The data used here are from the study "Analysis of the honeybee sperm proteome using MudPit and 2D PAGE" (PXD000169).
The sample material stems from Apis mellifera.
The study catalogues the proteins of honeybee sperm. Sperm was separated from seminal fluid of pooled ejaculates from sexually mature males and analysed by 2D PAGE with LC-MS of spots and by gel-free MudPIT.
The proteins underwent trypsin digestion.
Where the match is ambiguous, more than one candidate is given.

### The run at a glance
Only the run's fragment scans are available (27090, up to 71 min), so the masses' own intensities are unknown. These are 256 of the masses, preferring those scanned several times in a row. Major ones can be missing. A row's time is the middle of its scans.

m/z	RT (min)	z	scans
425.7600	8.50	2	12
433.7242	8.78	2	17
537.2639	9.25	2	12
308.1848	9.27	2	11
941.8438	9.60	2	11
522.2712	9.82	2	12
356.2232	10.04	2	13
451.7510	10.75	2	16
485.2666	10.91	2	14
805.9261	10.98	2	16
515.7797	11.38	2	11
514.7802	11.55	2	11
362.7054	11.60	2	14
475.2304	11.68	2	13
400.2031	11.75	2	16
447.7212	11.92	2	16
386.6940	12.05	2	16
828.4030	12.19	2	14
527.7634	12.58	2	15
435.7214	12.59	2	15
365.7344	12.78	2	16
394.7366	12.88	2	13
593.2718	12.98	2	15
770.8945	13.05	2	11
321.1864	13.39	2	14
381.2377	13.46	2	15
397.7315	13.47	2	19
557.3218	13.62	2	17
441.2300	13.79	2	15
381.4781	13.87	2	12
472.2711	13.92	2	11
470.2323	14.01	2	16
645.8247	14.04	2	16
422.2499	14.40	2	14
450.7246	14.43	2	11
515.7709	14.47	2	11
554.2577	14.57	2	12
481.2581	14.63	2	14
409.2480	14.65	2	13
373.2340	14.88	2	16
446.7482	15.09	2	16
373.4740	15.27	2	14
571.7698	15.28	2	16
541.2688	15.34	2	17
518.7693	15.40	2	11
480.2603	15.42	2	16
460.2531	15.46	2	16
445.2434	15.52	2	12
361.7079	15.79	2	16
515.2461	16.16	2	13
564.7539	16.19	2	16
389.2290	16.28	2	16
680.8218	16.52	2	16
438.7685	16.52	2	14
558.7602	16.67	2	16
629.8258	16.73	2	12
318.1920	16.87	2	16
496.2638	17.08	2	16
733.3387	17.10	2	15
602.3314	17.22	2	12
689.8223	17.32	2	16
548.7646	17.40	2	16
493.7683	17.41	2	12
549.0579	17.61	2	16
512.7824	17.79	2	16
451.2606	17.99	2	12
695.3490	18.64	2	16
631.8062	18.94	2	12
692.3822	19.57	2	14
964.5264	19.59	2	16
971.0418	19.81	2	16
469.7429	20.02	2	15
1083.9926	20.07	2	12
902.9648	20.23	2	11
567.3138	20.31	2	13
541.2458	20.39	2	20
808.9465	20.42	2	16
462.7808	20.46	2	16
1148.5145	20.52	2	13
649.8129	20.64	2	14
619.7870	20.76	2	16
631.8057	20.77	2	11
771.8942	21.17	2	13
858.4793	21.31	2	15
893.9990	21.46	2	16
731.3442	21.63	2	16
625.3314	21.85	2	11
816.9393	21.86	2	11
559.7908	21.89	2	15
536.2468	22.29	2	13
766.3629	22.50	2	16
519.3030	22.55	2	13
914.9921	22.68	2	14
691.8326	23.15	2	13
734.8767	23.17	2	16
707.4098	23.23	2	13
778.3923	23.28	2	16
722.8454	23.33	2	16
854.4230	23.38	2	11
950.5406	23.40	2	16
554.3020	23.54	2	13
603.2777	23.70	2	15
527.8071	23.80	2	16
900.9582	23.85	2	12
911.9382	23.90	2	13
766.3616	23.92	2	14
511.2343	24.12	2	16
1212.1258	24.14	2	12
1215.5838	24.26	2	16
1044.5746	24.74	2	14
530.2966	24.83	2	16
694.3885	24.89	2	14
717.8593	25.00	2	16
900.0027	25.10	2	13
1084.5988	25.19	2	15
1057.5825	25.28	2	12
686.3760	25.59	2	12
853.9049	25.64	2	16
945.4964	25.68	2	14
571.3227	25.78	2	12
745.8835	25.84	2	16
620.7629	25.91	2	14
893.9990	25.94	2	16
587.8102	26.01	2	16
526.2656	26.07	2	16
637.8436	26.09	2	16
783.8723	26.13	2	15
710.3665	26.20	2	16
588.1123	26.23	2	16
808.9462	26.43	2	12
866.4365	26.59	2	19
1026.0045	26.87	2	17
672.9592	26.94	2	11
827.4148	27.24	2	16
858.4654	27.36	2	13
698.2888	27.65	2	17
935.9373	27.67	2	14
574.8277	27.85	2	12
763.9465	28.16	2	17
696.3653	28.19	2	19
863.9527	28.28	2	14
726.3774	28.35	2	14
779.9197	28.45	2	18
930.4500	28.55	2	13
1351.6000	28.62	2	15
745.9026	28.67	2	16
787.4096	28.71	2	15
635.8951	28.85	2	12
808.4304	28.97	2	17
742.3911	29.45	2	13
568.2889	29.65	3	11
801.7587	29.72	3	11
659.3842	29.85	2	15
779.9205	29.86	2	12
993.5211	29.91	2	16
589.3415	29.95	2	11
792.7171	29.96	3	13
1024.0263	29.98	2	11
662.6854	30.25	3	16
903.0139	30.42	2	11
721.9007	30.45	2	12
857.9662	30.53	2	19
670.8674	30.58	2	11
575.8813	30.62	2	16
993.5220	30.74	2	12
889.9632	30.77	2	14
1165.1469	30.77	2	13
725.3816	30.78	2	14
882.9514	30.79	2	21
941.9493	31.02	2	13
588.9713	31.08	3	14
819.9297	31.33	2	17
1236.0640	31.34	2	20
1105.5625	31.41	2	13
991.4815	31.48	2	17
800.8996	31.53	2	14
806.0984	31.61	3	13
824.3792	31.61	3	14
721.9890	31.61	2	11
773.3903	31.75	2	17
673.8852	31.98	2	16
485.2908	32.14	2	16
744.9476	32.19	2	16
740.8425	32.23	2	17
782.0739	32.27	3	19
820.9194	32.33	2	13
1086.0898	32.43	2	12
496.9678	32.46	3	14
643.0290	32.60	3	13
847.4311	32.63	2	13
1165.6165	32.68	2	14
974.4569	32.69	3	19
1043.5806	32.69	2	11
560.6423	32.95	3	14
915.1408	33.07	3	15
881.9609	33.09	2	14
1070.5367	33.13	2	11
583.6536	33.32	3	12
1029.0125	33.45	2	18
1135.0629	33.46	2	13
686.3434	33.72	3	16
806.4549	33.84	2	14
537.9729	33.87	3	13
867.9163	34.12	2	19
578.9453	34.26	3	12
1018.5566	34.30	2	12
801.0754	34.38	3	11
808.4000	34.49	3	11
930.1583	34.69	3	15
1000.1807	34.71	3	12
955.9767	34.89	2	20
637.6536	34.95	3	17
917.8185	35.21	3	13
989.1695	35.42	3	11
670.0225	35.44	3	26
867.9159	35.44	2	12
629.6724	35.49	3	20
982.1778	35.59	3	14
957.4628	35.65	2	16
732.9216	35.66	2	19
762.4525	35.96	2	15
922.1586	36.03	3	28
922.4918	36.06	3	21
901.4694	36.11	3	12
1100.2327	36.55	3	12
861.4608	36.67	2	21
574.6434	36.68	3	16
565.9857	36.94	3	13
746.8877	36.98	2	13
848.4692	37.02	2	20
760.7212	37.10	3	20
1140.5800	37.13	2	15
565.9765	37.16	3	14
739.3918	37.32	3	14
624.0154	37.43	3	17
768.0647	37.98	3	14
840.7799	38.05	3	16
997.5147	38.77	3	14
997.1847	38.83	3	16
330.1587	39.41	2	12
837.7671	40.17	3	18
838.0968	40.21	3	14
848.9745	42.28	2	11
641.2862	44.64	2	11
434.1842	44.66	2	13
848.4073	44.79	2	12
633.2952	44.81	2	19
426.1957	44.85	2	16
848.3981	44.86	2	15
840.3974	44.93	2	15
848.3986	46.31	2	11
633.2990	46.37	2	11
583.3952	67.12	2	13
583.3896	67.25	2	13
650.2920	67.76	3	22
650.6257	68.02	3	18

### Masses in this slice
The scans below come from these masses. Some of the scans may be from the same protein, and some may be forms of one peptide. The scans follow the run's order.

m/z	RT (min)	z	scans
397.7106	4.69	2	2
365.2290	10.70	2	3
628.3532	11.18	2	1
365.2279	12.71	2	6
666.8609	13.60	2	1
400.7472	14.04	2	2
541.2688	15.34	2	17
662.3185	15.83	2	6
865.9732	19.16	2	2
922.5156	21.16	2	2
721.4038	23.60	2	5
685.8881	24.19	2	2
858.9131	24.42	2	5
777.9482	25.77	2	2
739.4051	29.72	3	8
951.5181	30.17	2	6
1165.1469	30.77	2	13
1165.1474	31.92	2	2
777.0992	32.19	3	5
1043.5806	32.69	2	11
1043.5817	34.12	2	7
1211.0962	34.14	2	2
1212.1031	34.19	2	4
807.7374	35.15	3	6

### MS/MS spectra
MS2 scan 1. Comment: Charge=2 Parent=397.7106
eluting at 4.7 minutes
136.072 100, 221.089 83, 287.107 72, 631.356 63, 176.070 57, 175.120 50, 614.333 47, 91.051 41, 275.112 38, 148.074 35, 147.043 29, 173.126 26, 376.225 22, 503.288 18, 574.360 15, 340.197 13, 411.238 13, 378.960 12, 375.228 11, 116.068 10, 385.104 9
Peptide: YGAQTVR
Probability correct: 99%
Lower-ranked matches: nothing close
Fragment matches: a1 at 136.07, y1 at 175.12, b2 at 221.09, y3 at 375.23, y4 at 503.29, y6-NH3 at 614.33, y6 at 631.36

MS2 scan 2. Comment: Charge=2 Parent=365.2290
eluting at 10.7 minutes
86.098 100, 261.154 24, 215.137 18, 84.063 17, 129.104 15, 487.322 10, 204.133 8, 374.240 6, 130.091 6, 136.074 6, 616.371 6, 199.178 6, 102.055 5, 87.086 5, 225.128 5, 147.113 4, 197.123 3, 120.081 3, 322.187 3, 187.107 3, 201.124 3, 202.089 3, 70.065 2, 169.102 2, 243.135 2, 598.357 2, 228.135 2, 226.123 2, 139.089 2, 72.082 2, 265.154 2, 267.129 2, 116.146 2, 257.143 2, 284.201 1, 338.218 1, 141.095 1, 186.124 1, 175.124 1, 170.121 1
Peptide: IELLGGK
Probability correct: 98%
Lower-ranked matches: nothing close
Fragment matches: imm(L/I) at 86.10, imm(E) at 102.06, y1-H2O at 129.10, y1-NH3 at 130.09, y1 at 147.11, y2-H2O at 186.12, y2-NH3 at 187.11, y2 at 204.13, a2 at 215.14, b2-H2O at 225.13, int. LGG at 228.14, b2 at 243.14, y3 at 261.15, int. LLG at 284.20, b3-H2O at 338.22, y4 at 374.24, y5 at 487.32, y6-H2O at 598.36, y6 at 616.37

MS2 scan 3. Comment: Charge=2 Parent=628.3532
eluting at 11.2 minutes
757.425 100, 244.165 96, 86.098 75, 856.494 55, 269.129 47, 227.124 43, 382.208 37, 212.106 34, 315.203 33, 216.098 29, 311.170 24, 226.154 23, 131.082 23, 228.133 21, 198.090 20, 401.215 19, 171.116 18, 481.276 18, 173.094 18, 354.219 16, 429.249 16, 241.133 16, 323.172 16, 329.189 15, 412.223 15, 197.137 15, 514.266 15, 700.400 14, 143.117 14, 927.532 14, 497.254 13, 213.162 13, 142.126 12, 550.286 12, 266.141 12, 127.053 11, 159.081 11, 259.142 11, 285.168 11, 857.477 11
Peptide: LGGTAVGTGLNAPK
Probability correct: 99%
Lower-ranked matches: nothing close
Fragment matches: imm(L/I) at 86.10, int. GT-CO at 131.08, a2 at 143.12, int. GT at 159.08, b2 at 171.12, int. TA at 173.09, int. GGT-H2O at 198.09, int. GGT at 216.10, y2-H2O at 226.15, b3 at 228.13, y2 at 244.17, b4-H2O at 311.17, y3 at 315.20, b4 at 329.19, b5-H2O at 382.21, y4-NH3 at 412.22, y4 at 429.25, b6-H2O at 481.28, y7 at 700.40, y8 at 757.43, y9 at 856.49, y10 at 927.53

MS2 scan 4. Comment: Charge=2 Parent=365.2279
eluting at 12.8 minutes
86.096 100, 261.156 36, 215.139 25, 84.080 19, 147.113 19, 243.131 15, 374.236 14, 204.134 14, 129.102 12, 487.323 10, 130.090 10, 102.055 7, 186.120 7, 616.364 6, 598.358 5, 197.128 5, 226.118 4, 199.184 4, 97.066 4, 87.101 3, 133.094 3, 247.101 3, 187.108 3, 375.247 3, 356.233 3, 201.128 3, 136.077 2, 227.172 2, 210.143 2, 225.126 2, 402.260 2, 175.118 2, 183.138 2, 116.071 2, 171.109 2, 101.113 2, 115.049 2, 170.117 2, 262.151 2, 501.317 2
The same precursor as scan 2, but 2 min later. Recurring here: that scan's b2, y1, y2, y3, y4, y5 and y6.
Peptide: IELLGGK
Probability correct: 98%
Lower-ranked matches: nothing close
Fragment matches: imm(K-NH3) at 84.08, imm(L/I) at 86.10, imm(L/I) isotope at 87.10, imm(E) at 102.06, int. GG at 115.05, y1-H2O at 129.10, y1 at 147.11, int. LG at 171.11, y2-H2O at 186.12, y2-NH3 at 187.11, int. LL-CO at 199.18, y2 at 204.13, a2 at 215.14, b2-H2O at 225.13, int. LL at 227.17, b2 at 243.13, y3 at 261.16, y4-H2O at 356.23, y4 at 374.24, y5 at 487.32, y6-H2O at 598.36, y6 at 616.36

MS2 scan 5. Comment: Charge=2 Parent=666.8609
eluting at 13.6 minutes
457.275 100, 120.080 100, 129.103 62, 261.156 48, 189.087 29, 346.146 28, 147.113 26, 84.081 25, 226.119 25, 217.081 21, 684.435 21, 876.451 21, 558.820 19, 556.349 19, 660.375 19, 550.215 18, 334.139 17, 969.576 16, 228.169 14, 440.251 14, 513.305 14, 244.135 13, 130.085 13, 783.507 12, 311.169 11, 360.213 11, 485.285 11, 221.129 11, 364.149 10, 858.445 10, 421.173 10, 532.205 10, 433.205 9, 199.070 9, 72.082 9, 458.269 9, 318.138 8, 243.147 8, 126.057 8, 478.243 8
Peptide: DTFGEVKVPVNK
Probability correct: 99%
Lower-ranked matches: nothing close
Fragment matches: imm(V) at 72.08, imm(K-NH3) at 84.08, imm(F) at 120.08, y1-H2O at 129.10, y1-NH3 at 130.09, y1 at 147.11, a2 at 189.09, b2-H2O at 199.07, b2 at 217.08, int. VK at 228.17, y2-H2O at 243.15, y2-NH3 at 244.14, y2 at 261.16, int. PVN at 311.17, int. FGE at 334.14, b3-H2O at 346.15, y3 at 360.21, b3 at 364.15, b4 at 421.17, int. FGEV at 433.21, y4-NH3 at 440.25, y4 at 457.28, b9-H2O 2+ at 478.24, y9 2+ at 485.29, b5-H2O at 532.21, b5 at 550.22, y5 at 556.35, y10 2+ at 558.82, y6 at 684.44, y7 at 783.51, b8-H2O at 858.45, b8 at 876.45, y9 at 969.58

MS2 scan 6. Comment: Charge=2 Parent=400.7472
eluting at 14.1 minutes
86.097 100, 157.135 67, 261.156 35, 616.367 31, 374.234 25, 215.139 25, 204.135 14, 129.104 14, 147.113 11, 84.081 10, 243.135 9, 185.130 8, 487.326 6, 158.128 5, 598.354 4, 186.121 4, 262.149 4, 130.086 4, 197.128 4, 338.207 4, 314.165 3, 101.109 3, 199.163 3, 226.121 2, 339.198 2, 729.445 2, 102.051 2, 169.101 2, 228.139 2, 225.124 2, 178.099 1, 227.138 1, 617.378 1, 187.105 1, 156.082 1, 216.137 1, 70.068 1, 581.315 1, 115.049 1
Relative to scan 2, this peptide measures about 71.04 Da heavier. Shared peaks include scan 2's y1, y2, y3, y4, y5 and y6. Shifted by that mass: scan 2's b2 to 314.17 (b3 here).
Peptide: AIELLGGK
Probability correct: 98%
Lower-ranked matches: nothing close
Fragment matches: imm(K-NH3) at 84.08, imm(L/I) at 86.10, imm(K) at 101.11, int. GG at 115.05, y1-H2O at 129.10, y1-NH3 at 130.09, y1 at 147.11, a2 at 157.14, b2 at 185.13, y2-H2O at 186.12, y2-NH3 at 187.11, y2 at 204.14, int. IE-CO at 215.14, int. IE-H2O at 225.12, int. LGG at 228.14, int. IE at 243.14, y3 at 261.16, b3 at 314.17, y4 at 374.23, y5 at 487.33, y6-H2O at 598.35, y6 at 616.37, y6 isotope at 617.38, y7 at 729.45

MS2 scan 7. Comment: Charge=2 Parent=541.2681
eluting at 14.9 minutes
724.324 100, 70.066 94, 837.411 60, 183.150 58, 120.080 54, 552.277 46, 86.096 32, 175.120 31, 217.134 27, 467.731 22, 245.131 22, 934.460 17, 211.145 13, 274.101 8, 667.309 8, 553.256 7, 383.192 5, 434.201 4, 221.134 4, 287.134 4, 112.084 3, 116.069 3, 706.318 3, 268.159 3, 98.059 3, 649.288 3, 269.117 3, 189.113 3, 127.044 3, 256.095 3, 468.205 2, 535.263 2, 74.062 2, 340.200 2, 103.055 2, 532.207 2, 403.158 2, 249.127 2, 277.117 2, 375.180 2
Peptide: FPIGDTFER
Probability correct: 99%
Lower-ranked matches: nothing close
Fragment matches: imm(P) at 70.07, imm(T) at 74.06, imm(L/I) at 86.10, imm(R-NH3) at 112.08, imm(F) at 120.08, y1 at 175.12, int. PI-CO at 183.15, int. PI at 211.15, a2 at 217.13, b2 at 245.13, int. TF at 249.13, int. GDT-H2O at 256.10, int. GDT at 274.10, int. FE at 277.12, y2-NH3 at 287.13, b3-H2O at 340.20, int. PIGD at 383.19, y3-NH3 at 434.20, y8 2+ at 467.73, y4-NH3 at 535.26, y4 at 552.28, y5-H2O at 649.29, y5 at 667.31, y6-H2O at 706.32, y6 at 724.32, y7 at 837.41, y8 at 934.46

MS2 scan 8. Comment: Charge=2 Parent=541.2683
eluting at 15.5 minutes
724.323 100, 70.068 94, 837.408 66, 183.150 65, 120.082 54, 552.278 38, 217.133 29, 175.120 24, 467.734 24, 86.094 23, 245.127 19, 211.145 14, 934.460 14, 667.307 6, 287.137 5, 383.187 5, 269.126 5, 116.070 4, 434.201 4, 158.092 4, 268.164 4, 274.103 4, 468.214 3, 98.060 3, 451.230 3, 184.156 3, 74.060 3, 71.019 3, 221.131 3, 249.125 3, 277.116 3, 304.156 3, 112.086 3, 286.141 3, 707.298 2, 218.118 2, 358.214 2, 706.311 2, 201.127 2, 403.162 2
Same precursor as scan 7. The peaks in common include that scan's b2, y1, y4, y5, y6, y7, y8 and y8 2+.
Peptide: FPIGDTFER
Probability correct: 99%
Lower-ranked matches: nothing close
Fragment matches: imm(T) at 74.06, imm(R-NH3) at 112.09, imm(F) at 120.08, y1-NH3 at 158.09, y1 at 175.12, int. PI-CO at 183.15, int. PI-CO isotope at 184.16, int. PI at 211.15, a2 at 217.13, int. TF-CO at 221.13, b2 at 245.13, int. TF at 249.13, int. PIG at 268.16, int. GDT at 274.10, int. FE at 277.12, int. IGD at 286.14, y2-NH3 at 287.14, y2 at 304.16, b3 at 358.21, int. PIGD at 383.19, y3-NH3 at 434.20, y3 at 451.23, y8 2+ at 467.73, y4 at 552.28, y5 at 667.31, y6-H2O at 706.31, y6-NH3 at 707.30, y6 at 724.32, y7 at 837.41, y8 at 934.46

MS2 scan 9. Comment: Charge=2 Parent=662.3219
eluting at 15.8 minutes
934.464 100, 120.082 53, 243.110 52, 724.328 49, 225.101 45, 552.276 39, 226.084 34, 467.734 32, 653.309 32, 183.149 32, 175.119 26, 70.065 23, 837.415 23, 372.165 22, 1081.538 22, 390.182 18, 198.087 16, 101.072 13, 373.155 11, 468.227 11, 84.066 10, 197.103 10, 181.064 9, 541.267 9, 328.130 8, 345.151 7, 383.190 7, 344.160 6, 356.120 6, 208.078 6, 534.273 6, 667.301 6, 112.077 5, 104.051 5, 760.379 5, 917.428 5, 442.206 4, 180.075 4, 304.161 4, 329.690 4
Compared with scan 8, the neutral mass is about 242.11 Da heavier. Recurring here: that scan's y1, y2, y4, y5, y6, y7, y8 and y8 2+.
Peptide: QNFPIGDTFER
Probability correct: 99%
Lower-ranked matches: nothing close
Fragment matches: imm(P) at 70.07, a1 at 101.07, imm(F) at 120.08, y1 at 175.12, b2-H2O at 225.10, b2-NH3 at 226.08, b2 at 243.11, y2 at 304.16, b3-H2O at 372.17, b3-NH3 at 373.16, int. PIGD at 383.19, b3 at 390.18, y8 2+ at 467.73, y4-H2O at 534.27, y9 2+ at 541.27, y4 at 552.28, parent-H2O 2+ at 653.31, y5 at 667.30, y6 at 724.33, y7 at 837.42, y8-NH3 at 917.43, y8 at 934.46, y9 at 1081.54

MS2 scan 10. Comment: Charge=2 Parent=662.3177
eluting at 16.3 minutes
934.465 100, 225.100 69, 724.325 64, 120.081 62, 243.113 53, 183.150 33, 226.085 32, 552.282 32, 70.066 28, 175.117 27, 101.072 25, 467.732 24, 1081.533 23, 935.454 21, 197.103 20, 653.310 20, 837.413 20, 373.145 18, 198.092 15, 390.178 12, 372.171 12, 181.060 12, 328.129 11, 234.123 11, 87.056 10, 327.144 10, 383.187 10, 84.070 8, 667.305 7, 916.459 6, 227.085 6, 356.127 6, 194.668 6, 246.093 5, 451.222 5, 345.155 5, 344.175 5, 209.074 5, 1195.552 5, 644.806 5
The same precursor as scan 9. Shared peaks include that scan's y1, y4, y5, y6, y7, y8, y8 2+ and y9.
Peptide: QNFPIGDTFER
Probability correct: 99%
Lower-ranked matches: nothing close
Fragment matches: imm(P) at 70.07, imm(N) at 87.06, a1 at 101.07, imm(F) at 120.08, y1 at 175.12, b2-H2O at 225.10, b2-NH3 at 226.09, b2-NH3 isotope at 227.09, b2 at 243.11, b3-H2O at 372.17, b3-NH3 at 373.15, int. PIGD at 383.19, b3 at 390.18, y3 at 451.22, y8 2+ at 467.73, y4 at 552.28, parent-H2O 2+ at 653.31, y5 at 667.31, y6 at 724.33, y7 at 837.41, y8-H2O at 916.46, y8 at 934.47, y8 isotope at 935.45, y9 at 1081.53, y10 at 1195.55

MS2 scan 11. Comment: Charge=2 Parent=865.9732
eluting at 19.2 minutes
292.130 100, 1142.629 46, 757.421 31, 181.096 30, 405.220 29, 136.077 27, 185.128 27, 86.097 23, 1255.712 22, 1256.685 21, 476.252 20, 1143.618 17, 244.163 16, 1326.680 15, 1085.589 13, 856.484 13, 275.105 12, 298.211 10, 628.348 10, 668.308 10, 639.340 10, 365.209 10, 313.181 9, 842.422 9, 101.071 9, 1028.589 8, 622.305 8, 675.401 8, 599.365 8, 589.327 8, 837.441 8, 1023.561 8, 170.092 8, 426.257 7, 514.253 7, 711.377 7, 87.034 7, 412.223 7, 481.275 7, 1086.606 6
Relative to scan 3, this peptide measures about 475.24 Da heavier. Recurring here: scan 3's y2, y8 and y9.
Peptide: YQLALGGTAVGTGLNAPK
Probability correct: 99%
Lower-ranked matches: nothing close
Fragment matches: imm(L/I) at 86.10, imm(Q) at 101.07, imm(Y) at 136.08, int. LA at 185.13, y2 at 244.16, b2-NH3 at 275.11, b2 at 292.13, int. LAL at 298.21, b3 at 405.22, y4-NH3 at 412.22, b4 at 476.25, b5 at 589.33, y6 at 599.37, y14 2+ at 628.35, y8 at 757.42, y9 at 856.48, y11 at 1028.59, y12 at 1085.59, y12 isotope at 1086.61, y13 at 1142.63, y13 isotope at 1143.62, y14 at 1255.71

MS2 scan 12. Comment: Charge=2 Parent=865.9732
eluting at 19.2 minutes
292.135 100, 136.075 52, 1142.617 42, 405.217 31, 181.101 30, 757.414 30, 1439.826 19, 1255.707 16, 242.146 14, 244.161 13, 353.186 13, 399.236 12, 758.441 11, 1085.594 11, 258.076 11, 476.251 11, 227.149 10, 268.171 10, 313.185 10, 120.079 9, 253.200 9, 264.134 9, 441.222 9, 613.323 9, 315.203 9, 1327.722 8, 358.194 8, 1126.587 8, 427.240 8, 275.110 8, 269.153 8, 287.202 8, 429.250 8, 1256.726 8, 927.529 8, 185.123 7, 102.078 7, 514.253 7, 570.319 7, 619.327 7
The same precursor as scan 11 and at about the same time. Shared peaks include scan 11's b2, b3, b4, y2, y8, y12, y13 and y14.
Peptide: YQLALGGTAVGTGLNAPK
Probability correct: 99%
Lower-ranked matches: nothing close
Fragment matches: imm(Y) at 136.08, int. QL at 242.15, y2 at 244.16, a2 at 264.13, b2 at 292.14, int. QLA at 313.19, y3 at 315.20, b3 at 405.22, y4 at 429.25, b4 at 476.25, y8 at 757.41, y10 at 927.53, y12 at 1085.59, y13 at 1142.62, y14 at 1255.71, y14 isotope at 1256.73, y16 at 1439.83

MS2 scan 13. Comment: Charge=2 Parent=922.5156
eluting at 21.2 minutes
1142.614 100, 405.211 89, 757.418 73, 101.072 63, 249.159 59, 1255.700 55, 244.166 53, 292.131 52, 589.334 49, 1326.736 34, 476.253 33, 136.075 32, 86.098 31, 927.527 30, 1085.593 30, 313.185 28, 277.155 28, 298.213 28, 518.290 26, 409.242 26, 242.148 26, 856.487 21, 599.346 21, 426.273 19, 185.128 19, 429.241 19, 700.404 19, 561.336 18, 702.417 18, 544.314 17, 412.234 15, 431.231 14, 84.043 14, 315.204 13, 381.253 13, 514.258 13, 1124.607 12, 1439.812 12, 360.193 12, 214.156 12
Against scan 11, the neutral mass is about 113.08 Da heavier. Shared peaks include scan 11's y2, y8, y9, y12, y13 and y14. Moved by the same mass: scan 11's b2 to 405.21 (b3 here), b4 to 589.33 (b5 here), b5 to 702.42 (b6 here).
Peptide: LYQLALGGTAVGTGLNAPK
Probability correct: 99%
Lower-ranked matches: nothing close
Fragment matches: imm(Q-NH3) at 84.04, imm(L/I) at 86.10, imm(Q) at 101.07, imm(Y) at 136.08, int. LA at 185.13, int. QL-CO at 214.16, int. QL at 242.15, y2 at 244.17, a2 at 249.16, b2 at 277.16, int. YQ at 292.13, int. LAL at 298.21, int. QLA at 313.19, y3 at 315.20, b3 at 405.21, int. QLAL at 426.27, y4 at 429.24, int. YQLA at 476.25, b4 at 518.29, a5 at 561.34, b5 at 589.33, y6 at 599.35, y7 at 700.40, b6 at 702.42, y8 at 757.42, y9 at 856.49, y10 at 927.53, y12 at 1085.59, y13-H2O at 1124.61, y13 at 1142.61, y14 at 1255.70, y15 at 1326.74, y16 at 1439.81

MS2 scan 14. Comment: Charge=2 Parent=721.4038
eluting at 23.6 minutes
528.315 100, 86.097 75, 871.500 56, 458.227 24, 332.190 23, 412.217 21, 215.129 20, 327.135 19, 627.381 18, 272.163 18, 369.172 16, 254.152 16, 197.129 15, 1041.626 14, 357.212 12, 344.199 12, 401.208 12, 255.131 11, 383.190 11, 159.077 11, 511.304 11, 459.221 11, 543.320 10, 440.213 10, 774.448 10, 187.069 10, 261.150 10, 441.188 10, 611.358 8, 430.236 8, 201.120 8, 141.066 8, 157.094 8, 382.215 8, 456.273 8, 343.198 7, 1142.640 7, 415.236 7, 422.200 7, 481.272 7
Peptide: ADITGLPFVPVANK
Probability correct: 99%
Lower-ranked matches: nothing close
Fragment matches: imm(L/I) at 86.10, a2 at 159.08, b2 at 187.07, int. VP at 197.13, y2 at 261.15, a3 at 272.16, y3 at 332.19, int. PFV at 344.20, b4-H2O at 383.19, b4 at 401.21, int. GLPF at 415.24, b5-H2O at 440.21, b5 at 458.23, y5-NH3 at 511.30, y5 at 528.32, int. PFVPVA at 611.36, y6 at 627.38, y7 at 774.45, y8 at 871.50, y10 at 1041.63, y11 at 1142.64

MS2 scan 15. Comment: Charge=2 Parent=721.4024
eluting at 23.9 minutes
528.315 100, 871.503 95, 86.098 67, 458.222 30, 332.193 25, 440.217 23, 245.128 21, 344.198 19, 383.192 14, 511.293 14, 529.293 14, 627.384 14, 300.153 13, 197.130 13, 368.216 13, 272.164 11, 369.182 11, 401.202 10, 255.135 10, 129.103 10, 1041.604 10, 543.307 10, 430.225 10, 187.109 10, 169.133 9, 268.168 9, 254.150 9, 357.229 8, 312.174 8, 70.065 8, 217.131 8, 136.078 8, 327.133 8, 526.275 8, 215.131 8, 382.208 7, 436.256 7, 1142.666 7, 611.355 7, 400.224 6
The same precursor as scan 14 and at about the same time. Shared peaks include scan 14's b4, b5, y3, y5, y6, y8, y10 and y11.
Peptide: ADITGLPFVPVANK
Probability correct: 99%
Lower-ranked matches: nothing close
Fragment matches: imm(P) at 70.07, imm(L/I) at 86.10, y1-H2O at 129.10, int. VP-CO at 169.13, int. VP at 197.13, int. PF-CO at 217.13, int. PF at 245.13, int. GLP at 268.17, a3 at 272.16, b3 at 300.15, y3 at 332.19, int. PFV at 344.20, int. PVAN at 382.21, b4-H2O at 383.19, b4 at 401.20, a5 at 430.23, y8 2+ at 436.26, b5-H2O at 440.22, b5 at 458.22, y5-NH3 at 511.29, y5 at 528.32, int. PFVPVA at 611.36, y6 at 627.38, y8 at 871.50, y10 at 1041.60, y11 at 1142.67

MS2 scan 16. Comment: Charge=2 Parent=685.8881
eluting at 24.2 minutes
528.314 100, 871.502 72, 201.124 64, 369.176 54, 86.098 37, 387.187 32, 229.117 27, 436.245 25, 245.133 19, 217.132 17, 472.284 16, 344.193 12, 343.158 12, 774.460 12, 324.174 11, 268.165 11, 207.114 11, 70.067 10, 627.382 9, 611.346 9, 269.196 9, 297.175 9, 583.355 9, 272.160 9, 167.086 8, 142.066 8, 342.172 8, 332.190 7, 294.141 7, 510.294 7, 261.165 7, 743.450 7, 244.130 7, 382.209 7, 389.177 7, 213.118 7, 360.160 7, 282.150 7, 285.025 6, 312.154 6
Against scan 15, the neutral mass is about 71.03 Da lighter. Recurring here: that scan's y3, y5, y6, y8 and y8 2+. Moved by the same mass: scan 15's b5 to 387.19 (b4 here).
Peptide: DITGLPFVPVANK
Probability correct: 99%
Lower-ranked matches: nothing close
Fragment matches: imm(P) at 70.07, imm(L/I) at 86.10, a2 at 201.12, b2 at 229.12, y2-NH3 at 244.13, y2 at 261.17, int. GLP at 268.17, int. ITG at 272.16, b3-H2O at 312.15, y3 at 332.19, int. PFV at 344.19, b4-H2O at 369.18, int. PVAN at 382.21, b4 at 387.19, y8 2+ at 436.25, y5 at 528.31, int. PFVPVA at 611.35, y6 at 627.38, y7 at 774.46, y8 at 871.50

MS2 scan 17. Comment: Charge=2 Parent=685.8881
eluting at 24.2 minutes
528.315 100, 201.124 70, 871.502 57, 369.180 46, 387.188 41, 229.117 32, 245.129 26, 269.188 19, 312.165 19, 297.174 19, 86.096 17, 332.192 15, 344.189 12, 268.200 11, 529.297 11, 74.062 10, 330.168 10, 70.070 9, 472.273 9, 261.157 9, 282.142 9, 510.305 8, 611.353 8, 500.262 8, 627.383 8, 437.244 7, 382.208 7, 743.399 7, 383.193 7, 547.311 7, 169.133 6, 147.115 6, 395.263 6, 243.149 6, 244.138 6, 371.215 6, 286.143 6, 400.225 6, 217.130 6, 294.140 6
The same precursor as scan 16 and at about the same time. Recurring here: that scan's b2, b4, y2, y3, y5, y6 and y8.
Peptide: DITGLPFVPVANK
Probability correct: 99%
Lower-ranked matches: nothing close
Fragment matches: imm(T) at 74.06, imm(L/I) at 86.10, y1 at 147.12, a2 at 201.12, int. PF-CO at 217.13, b2 at 229.12, y2-H2O at 243.15, int. PF at 245.13, y2 at 261.16, b3 at 330.17, y3 at 332.19, b4-H2O at 369.18, int. PVAN at 382.21, b4 at 387.19, a5 at 472.27, b5 at 500.26, y5 at 528.32, int. PFVPVA at 611.35, y6 at 627.38, y8 at 871.50

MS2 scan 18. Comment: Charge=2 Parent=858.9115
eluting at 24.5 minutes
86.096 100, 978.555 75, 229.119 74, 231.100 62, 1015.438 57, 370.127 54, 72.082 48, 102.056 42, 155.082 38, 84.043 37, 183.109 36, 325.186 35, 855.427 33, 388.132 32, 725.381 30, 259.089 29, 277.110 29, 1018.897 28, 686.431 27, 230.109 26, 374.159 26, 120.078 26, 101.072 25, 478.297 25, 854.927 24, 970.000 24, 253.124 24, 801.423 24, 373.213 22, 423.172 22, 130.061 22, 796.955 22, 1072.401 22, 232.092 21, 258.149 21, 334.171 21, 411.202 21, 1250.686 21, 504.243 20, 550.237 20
Peptide: unassigned

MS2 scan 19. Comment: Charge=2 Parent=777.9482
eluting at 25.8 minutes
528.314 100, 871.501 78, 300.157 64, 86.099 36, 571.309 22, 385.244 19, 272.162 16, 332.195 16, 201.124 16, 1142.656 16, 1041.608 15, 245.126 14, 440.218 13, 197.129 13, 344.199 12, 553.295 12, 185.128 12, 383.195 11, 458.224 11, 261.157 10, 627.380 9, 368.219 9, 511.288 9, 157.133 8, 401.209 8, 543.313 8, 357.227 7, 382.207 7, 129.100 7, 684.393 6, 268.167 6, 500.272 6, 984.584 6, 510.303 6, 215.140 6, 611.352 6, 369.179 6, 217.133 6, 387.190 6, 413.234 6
Compared with scan 14, this peptide measures about 113.09 Da heavier. Recurring here: that scan's y2, y3, y5, y6, y8, y10 and y11. Moved by the same mass: that scan's b2 to 300.16 (b3 here), b5 to 571.31 (b6 here).
Peptide: IADITGLPFVPVANK
Probability correct: 99%
Lower-ranked matches: nothing close
Fragment matches: imm(L/I) at 86.10, y1-H2O at 129.10, a2 at 157.13, b2 at 185.13, int. VP at 197.13, int. IT at 215.14, int. PF-CO at 217.13, int. PF at 245.13, y2 at 261.16, int. GLP at 268.17, a3 at 272.16, b3 at 300.16, y3 at 332.20, int. PFV at 344.20, int. PVAN at 382.21, a4 at 385.24, int. DITG at 387.19, int. ADIT at 401.21, b4 at 413.23, y5-NH3 at 511.29, y5 at 528.31, a6 at 543.31, b6-H2O at 553.30, b6 at 571.31, int. PFVPVA at 611.35, y6 at 627.38, b7 at 684.39, y8 at 871.50, y9 at 984.58, y10 at 1041.61, y11 at 1142.66

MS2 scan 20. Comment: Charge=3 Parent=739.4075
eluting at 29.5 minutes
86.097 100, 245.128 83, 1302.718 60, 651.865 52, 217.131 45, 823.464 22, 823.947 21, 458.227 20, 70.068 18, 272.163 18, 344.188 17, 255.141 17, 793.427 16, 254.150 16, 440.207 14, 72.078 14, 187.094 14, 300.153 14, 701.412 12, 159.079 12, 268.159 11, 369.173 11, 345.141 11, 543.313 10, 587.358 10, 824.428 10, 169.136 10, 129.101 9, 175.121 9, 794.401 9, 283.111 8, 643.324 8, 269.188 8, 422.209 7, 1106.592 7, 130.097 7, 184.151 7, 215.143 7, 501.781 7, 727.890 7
Compared with scan 14, the neutral mass is about 774.41 Da heavier. Recurring here: that scan's b5. Moved by the same mass: scan 14's y3 to 1106.59 (y10 here), y5 to 1302.72 (y12 here).
Peptide: ADITGLPFVPVANKFEALASR
Probability correct: 90%
Lower-ranked matches: nothing close
Fragment matches: imm(P) at 70.07, imm(V) at 72.08, imm(L/I) at 86.10, a2 at 159.08, y1 at 175.12, int. IT at 215.14, y2-NH3 at 245.13, a3 at 272.16, b3 at 300.15, b5-H2O at 440.21, b5 at 458.23, y12 2+ at 651.87, y13 2+ at 701.41, y7 at 793.43, y15 2+ at 823.46, y10 at 1106.59, y12 at 1302.72

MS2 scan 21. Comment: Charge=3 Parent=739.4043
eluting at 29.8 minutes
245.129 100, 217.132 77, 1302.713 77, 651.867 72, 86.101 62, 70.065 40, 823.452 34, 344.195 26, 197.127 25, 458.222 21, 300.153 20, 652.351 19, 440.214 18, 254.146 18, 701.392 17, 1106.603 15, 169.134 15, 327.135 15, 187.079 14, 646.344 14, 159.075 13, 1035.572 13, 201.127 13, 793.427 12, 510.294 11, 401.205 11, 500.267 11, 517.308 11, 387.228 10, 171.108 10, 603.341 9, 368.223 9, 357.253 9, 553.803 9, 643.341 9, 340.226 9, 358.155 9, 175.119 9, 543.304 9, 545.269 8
The same precursor as scan 20 and at about the same time. The peaks in common include scan 20's b3, b5, y1, y7, y10, y12, y12 2+ and y15 2+.
Peptide: ADITGLPFVPVANKFEALASR
Probability correct: 99%
Lower-ranked matches: nothing close
Fragment matches: imm(P) at 70.07, a2 at 159.08, int. VP-CO at 169.13, y1 at 175.12, int. VP at 197.13, y2-NH3 at 245.13, b3 at 300.15, int. PFV at 344.20, b4 at 401.21, b5-H2O at 440.21, b5 at 458.22, y5-NH3 at 500.27, y5 at 517.31, y10-NH3 2+ at 545.27, y10 2+ at 553.80, y11 2+ at 603.34, y12-NH3 2+ at 643.34, y6 at 646.34, y12 2+ at 651.87, y13 2+ at 701.39, y7 at 793.43, y15 2+ at 823.45, y9 at 1035.57, y10 at 1106.60, y12 at 1302.71

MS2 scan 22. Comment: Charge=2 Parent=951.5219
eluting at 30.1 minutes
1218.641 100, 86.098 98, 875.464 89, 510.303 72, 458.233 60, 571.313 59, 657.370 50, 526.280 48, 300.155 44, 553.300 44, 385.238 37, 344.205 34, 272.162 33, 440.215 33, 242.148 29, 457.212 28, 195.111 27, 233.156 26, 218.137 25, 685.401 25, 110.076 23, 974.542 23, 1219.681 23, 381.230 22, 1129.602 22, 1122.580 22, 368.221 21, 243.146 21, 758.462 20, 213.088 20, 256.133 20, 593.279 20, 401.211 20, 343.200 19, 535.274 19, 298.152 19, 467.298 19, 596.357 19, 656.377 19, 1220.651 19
Against scan 19, the neutral mass is about 347.15 Da heavier. Recurring here: scan 19's b3 and b6. Moved by the same mass: scan 19's y5 to 875.46 (y8 here), y6 to 974.54 (y9 here), y8 to 1218.64 (y11 here).
Peptide: IADITGLPFVPVANKFEA
Probability correct: 90%
Lower-ranked matches: nothing close
Fragment matches: imm(L/I) at 86.10, a3 at 272.16, b3 at 300.16, int. ADIT at 401.21, int. PVANK at 510.30, b6-H2O at 553.30, b6 at 571.31, y12-H2O 2+ at 657.37, y8 at 875.46, y9 at 974.54, y11 at 1218.64

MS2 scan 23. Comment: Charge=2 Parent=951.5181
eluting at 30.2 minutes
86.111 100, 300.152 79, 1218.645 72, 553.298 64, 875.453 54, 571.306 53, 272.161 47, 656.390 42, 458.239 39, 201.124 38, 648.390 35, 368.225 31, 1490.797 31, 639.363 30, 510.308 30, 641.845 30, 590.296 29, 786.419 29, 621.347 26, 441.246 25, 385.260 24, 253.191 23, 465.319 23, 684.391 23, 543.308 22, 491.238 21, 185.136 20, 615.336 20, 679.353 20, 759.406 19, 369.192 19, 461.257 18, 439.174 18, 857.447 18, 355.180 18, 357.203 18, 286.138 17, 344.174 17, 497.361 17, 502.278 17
Same precursor as scan 22 and at about the same time. The peaks in common include that scan's b3, b6, y8 and y11.
Peptide: IADITGLPFVPVANKFEA
Probability correct: 90%
Lower-ranked matches: nothing close
Fragment matches: a3 at 272.16, b3 at 300.15, int. PFVP at 441.25, int. PVANK at 510.31, a6 at 543.31, b6-H2O at 553.30, b6 at 571.31, y5-H2O at 590.30, a7 at 656.39, y6 at 679.35, b7 at 684.39, y8-H2O at 857.45, y8 at 875.45, y11 at 1218.65

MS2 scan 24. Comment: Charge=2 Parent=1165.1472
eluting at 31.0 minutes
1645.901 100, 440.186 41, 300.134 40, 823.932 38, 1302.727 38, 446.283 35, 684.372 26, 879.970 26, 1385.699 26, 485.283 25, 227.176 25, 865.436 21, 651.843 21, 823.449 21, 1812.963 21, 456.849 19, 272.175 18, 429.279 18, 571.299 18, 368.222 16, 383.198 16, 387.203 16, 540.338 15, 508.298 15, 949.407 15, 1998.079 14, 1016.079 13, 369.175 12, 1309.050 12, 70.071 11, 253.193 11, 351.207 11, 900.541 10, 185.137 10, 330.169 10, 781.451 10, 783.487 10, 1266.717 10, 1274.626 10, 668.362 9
Relative to scan 20, this peptide measures about 113.08 Da heavier. The peaks in common include scan 20's y12 and y15 2+. Shifted by that mass: scan 20's b5 to 571.30 (b6 here).
Peptide: IADITGLPFVPVANKFEALASR
Probability correct: 90%
Lower-ranked matches: nothing close
Fragment matches: y4 at 446.28, b6 at 571.30, y12 2+ at 651.84, b7 at 684.37, b8 at 781.45, y15 2+ at 823.45, y16 2+ at 879.97, y12 at 1302.73, y15 at 1645.90, b17 at 1812.96

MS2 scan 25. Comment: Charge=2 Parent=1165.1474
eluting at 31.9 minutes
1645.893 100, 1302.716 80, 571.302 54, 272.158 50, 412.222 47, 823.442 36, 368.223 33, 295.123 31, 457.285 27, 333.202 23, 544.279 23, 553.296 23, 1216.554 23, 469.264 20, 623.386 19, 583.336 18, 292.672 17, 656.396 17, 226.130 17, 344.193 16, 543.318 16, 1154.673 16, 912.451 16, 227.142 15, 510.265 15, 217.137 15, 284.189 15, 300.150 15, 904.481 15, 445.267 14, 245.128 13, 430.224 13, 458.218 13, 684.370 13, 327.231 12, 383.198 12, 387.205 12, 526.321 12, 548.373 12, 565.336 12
The same precursor as scan 24. Shared peaks include that scan's b6, b7, y12, y15 and y15 2+.
Peptide: IADITGLPFVPVANKFEALASR
Probability correct: 60%
Lower-ranked matches: nothing close
Fragment matches: y2-NH3 at 245.13, a3 at 272.16, b3 at 300.15, int. PFV at 344.19, b6-H2O at 553.30, b6 at 571.30, a7 at 656.40, b7 at 684.37, y15 2+ at 823.44, y8-NH3 at 904.48, y12 at 1302.72, y15 at 1645.89

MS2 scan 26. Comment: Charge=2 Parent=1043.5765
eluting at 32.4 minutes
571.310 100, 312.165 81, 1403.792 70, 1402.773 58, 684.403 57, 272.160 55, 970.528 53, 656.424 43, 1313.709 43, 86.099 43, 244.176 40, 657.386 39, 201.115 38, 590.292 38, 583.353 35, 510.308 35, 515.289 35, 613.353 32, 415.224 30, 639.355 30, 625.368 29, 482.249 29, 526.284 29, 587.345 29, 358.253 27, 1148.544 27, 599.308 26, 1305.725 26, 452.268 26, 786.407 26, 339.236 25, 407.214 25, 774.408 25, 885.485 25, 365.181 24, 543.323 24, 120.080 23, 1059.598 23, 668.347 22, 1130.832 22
Compared with scan 23, this peptide measures about 184.12 Da heavier. The peaks in common include that scan's b6 and b7. Moved by the same mass: scan 23's y11 to 1402.77 (y13 here).
Peptide: IADITGLPFVPVANKFEALA
Probability correct: 60%
Lower-ranked matches: nothing close
Fragment matches: imm(L/I) at 86.10, imm(F) at 120.08, a3 at 272.16, int. PVANK at 510.31, a6 at 543.32, b6 at 571.31, b7 at 684.40, y7-H2O at 774.41, y17-NH3 2+ at 885.49, y10 at 1059.60, y12 at 1305.73, y13 at 1402.77, y13 isotope at 1403.79

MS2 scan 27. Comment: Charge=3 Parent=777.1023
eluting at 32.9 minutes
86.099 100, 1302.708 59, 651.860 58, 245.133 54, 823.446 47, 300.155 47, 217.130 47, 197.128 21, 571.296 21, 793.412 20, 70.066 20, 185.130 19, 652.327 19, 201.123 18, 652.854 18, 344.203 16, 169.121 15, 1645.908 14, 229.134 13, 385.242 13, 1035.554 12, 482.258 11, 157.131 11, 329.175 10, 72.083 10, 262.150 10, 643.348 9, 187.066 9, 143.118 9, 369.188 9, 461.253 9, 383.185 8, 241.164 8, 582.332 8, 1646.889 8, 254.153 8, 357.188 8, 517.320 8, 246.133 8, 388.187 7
The same neutral mass as scan 24, in a different charge state, but 2 min later. The peaks in common include that scan's b6, y12, y15 and y15 2+.
Peptide: IADITGLPFVPVANKFEALASR
Probability correct: 90%
Lower-ranked matches: nothing close
Fragment matches: imm(P) at 70.07, imm(V) at 72.08, imm(L/I) at 86.10, a2 at 157.13, b2 at 185.13, int. VP at 197.13, y2-NH3 at 245.13, y2-NH3 isotope at 246.13, y2 at 262.15, b3 at 300.16, int. ITGL at 385.24, y8 2+ at 461.25, y5 at 517.32, b6 at 571.30, y12-NH3 2+ at 643.35, y12 2+ at 651.86, y7 at 793.41, y15 2+ at 823.45, y9 at 1035.55, y12 at 1302.71, y15 at 1645.91, y15 isotope at 1646.89

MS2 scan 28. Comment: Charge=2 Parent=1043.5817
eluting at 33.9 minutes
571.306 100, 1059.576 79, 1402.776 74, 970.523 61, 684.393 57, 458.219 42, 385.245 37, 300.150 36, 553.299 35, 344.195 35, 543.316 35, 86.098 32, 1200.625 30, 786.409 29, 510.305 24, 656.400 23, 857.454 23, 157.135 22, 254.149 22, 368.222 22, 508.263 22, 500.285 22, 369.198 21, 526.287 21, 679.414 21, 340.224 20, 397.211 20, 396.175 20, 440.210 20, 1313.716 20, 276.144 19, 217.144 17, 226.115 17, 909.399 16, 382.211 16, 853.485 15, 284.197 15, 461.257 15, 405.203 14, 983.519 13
Relative to scan 22, the neutral mass is about 184.12 Da heavier. The peaks in common include scan 22's b3 and b6. Moved by the same mass: that scan's y8 to 1059.58 (y10 here), y11 to 1402.78 (y13 here).
Peptide: IADITGLPFVPVANKFEALA
Probability correct: 60%
Lower-ranked matches: nothing close
Fragment matches: imm(L/I) at 86.10, a2 at 157.14, b3 at 300.15, int. PFV at 344.20, int. PVAN at 382.21, int. ITGL at 385.25, int. PVANK at 510.31, a6 at 543.32, b6-H2O at 553.30, b6 at 571.31, a7 at 656.40, b7 at 684.39, y10 at 1059.58, y13 at 1402.78

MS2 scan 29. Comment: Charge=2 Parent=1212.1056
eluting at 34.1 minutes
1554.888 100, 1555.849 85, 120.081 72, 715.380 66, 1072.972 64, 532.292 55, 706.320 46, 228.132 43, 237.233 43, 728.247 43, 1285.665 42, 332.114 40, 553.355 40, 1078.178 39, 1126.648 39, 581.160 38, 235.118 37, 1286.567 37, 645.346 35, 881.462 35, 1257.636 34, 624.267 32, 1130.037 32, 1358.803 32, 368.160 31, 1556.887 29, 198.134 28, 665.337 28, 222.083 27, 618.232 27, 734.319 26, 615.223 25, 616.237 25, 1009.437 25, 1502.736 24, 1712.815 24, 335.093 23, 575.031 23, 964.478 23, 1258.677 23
Peptide: SQSTNDSFPTVMQVALALEINR picked at isotope +2
Probability correct: 40%
Lower-ranked matches: SQSTNDSFPTVMQVALALEIN(deam)R picked at isotope +1 (10%)
Fragment matches for the first candidate: imm(F) at 120.08, b6-H2O at 615.22, b6-NH3 at 616.24, y10 at 1126.65, y14 at 1554.89

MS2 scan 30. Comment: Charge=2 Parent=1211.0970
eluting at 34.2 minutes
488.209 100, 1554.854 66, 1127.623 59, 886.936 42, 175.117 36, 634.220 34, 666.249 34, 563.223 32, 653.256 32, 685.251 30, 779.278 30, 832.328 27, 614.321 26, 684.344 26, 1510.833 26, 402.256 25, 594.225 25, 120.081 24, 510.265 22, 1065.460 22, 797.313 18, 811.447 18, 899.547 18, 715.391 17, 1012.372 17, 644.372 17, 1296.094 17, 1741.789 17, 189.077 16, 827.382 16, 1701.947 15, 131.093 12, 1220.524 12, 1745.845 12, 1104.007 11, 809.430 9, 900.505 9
Peptide: SQSTNDSFPTVMQVALALEINR
Probability correct: 90%
Lower-ranked matches: nothing close
Fragment matches: imm(F) at 120.08, y1 at 175.12, y3 at 402.26, y5 at 644.37, y6 at 715.39, y7-NH3 at 811.45, y8 at 899.55, b10 at 1065.46, y14 at 1554.85, y15 at 1701.95

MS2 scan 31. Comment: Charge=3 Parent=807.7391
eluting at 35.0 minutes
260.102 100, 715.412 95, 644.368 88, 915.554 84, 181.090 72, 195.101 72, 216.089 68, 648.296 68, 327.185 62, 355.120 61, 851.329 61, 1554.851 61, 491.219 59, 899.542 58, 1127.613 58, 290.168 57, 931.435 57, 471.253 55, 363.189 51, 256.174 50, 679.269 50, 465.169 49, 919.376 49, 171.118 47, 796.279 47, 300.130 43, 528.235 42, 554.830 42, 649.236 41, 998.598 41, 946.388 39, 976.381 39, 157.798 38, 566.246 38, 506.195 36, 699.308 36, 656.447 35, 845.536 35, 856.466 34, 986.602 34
The same neutral mass as scan 30, in a different charge state. The peaks in common include scan 30's y5, y8 and y14.
Peptide: SQSTNDSFPTVMQVALALEINR
Probability correct: 60%
Lower-ranked matches: nothing close
Fragment matches: y10-H2O 2+ at 554.83, y5 at 644.37, y6 at 715.41, y8 at 899.54, b9-H2O at 946.39, y9 at 998.60, y14 at 1554.85

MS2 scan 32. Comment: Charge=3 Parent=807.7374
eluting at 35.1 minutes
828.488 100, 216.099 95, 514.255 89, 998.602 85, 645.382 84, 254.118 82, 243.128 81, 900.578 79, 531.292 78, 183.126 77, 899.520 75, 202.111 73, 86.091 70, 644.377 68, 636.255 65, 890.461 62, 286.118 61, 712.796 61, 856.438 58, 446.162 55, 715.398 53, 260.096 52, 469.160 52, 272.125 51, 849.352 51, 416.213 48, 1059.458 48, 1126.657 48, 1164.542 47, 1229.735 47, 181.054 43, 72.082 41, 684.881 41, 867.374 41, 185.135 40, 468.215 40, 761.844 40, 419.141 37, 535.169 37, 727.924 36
Peptide: SQSTNDSFPTVMQVALALEINR
Probability correct: 90%
Lower-ranked matches: nothing close
Fragment matches: imm(V) at 72.08, b2 at 216.10, y2-NH3 at 272.13, y4-NH3 at 514.26, y4 at 531.29, y5 at 644.38, y6 at 715.40, y7 at 828.49, b8-H2O at 849.35, b8 at 867.37, y8 at 899.52, y9 at 998.60, y10 at 1126.66, b11 at 1164.54

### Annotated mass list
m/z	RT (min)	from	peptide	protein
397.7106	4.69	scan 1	YGAQTVR	fumarate hydratase (A0A7M7MPS0)
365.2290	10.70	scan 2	IELLGGK	fumarate hydratase (A0A7M7MPS0)
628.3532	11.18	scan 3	LGGTAVGTGLNAPK	fumarate hydratase (A0A7M7MPS0)
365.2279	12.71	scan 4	IELLGGK	fumarate hydratase (A0A7M7MPS0)
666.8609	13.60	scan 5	DTFGEVKVPVNK	fumarate hydratase (A0A7M7MPS0)
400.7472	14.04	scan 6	AIELLGGK	fumarate hydratase (A0A7M7MPS0)
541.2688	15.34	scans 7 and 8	FPIGDTFER	fumarate hydratase (A0A7M7MPS0)
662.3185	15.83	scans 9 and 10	QNFPIGDTFER	fumarate hydratase (A0A7M7MPS0)
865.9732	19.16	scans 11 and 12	YQLALGGTAVGTGLNAPK	fumarate hydratase (A0A7M7MPS0)
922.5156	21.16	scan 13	LYQLALGGTAVGTGLNAPK	fumarate hydratase (A0A7M7MPS0)
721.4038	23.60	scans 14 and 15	ADITGLPFVPVANK	fumarate hydratase (A0A7M7MPS0)
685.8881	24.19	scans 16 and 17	DITGLPFVPVANK	fumarate hydratase (A0A7M7MPS0)
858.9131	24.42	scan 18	not assigned	-
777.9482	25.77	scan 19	IADITGLPFVPVANK	fumarate hydratase (A0A7M7MPS0)
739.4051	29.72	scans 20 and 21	ADITGLPFVPVANKFEALASR	fumarate hydratase (A0A7M7MPS0)
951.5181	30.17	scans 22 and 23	IADITGLPFVPVANKFEA	fumarate hydratase (A0A7M7MPS0)
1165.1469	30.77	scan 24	IADITGLPFVPVANKFEALASR	fumarate hydratase (A0A7M7MPS0)
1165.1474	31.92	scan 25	IADITGLPFVPVANKFEALASR (uncertain)	fumarate hydratase (A0A7M7MPS0), if the peptide is right
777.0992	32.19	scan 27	IADITGLPFVPVANKFEALASR	fumarate hydratase (A0A7M7MPS0)
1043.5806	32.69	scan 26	IADITGLPFVPVANKFEALA (uncertain)	fumarate hydratase (A0A7M7MPS0), if the peptide is right
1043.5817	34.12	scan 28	IADITGLPFVPVANKFEALA (uncertain)	fumarate hydratase (A0A7M7MPS0), if the peptide is right
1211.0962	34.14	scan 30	SQSTNDSFPTVMQVALALEINR	fumarate hydratase (A0A7M7MPS0)
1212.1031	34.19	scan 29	SQSTNDSFPTVMQVALALEINR picked at isotope +2 (only a guess)	fumarate hydratase (A0A7M7MPS0), if the peptide is right
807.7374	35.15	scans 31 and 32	SQSTNDSFPTVMQVALALEINR	fumarate hydratase (A0A7M7MPS0)

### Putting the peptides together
- Scans 1, 2, 3, 4, 5, 6, 7, 8, 9, 10, 11, 12, 13, 14, 15, 16, 17, 19, 20, 21, 22, 23, 24, 27, 30 and 32: 16 peptides of fumarate hydratase (LOC724321, A0A7M7MPS0). These scans cover residues 54-65, 67-73, 76-86, 161-168, 184-205, 269-287 and 297-318 of its 509 residues. Scans 25, 26, 28, 29 and 31 may belong here too.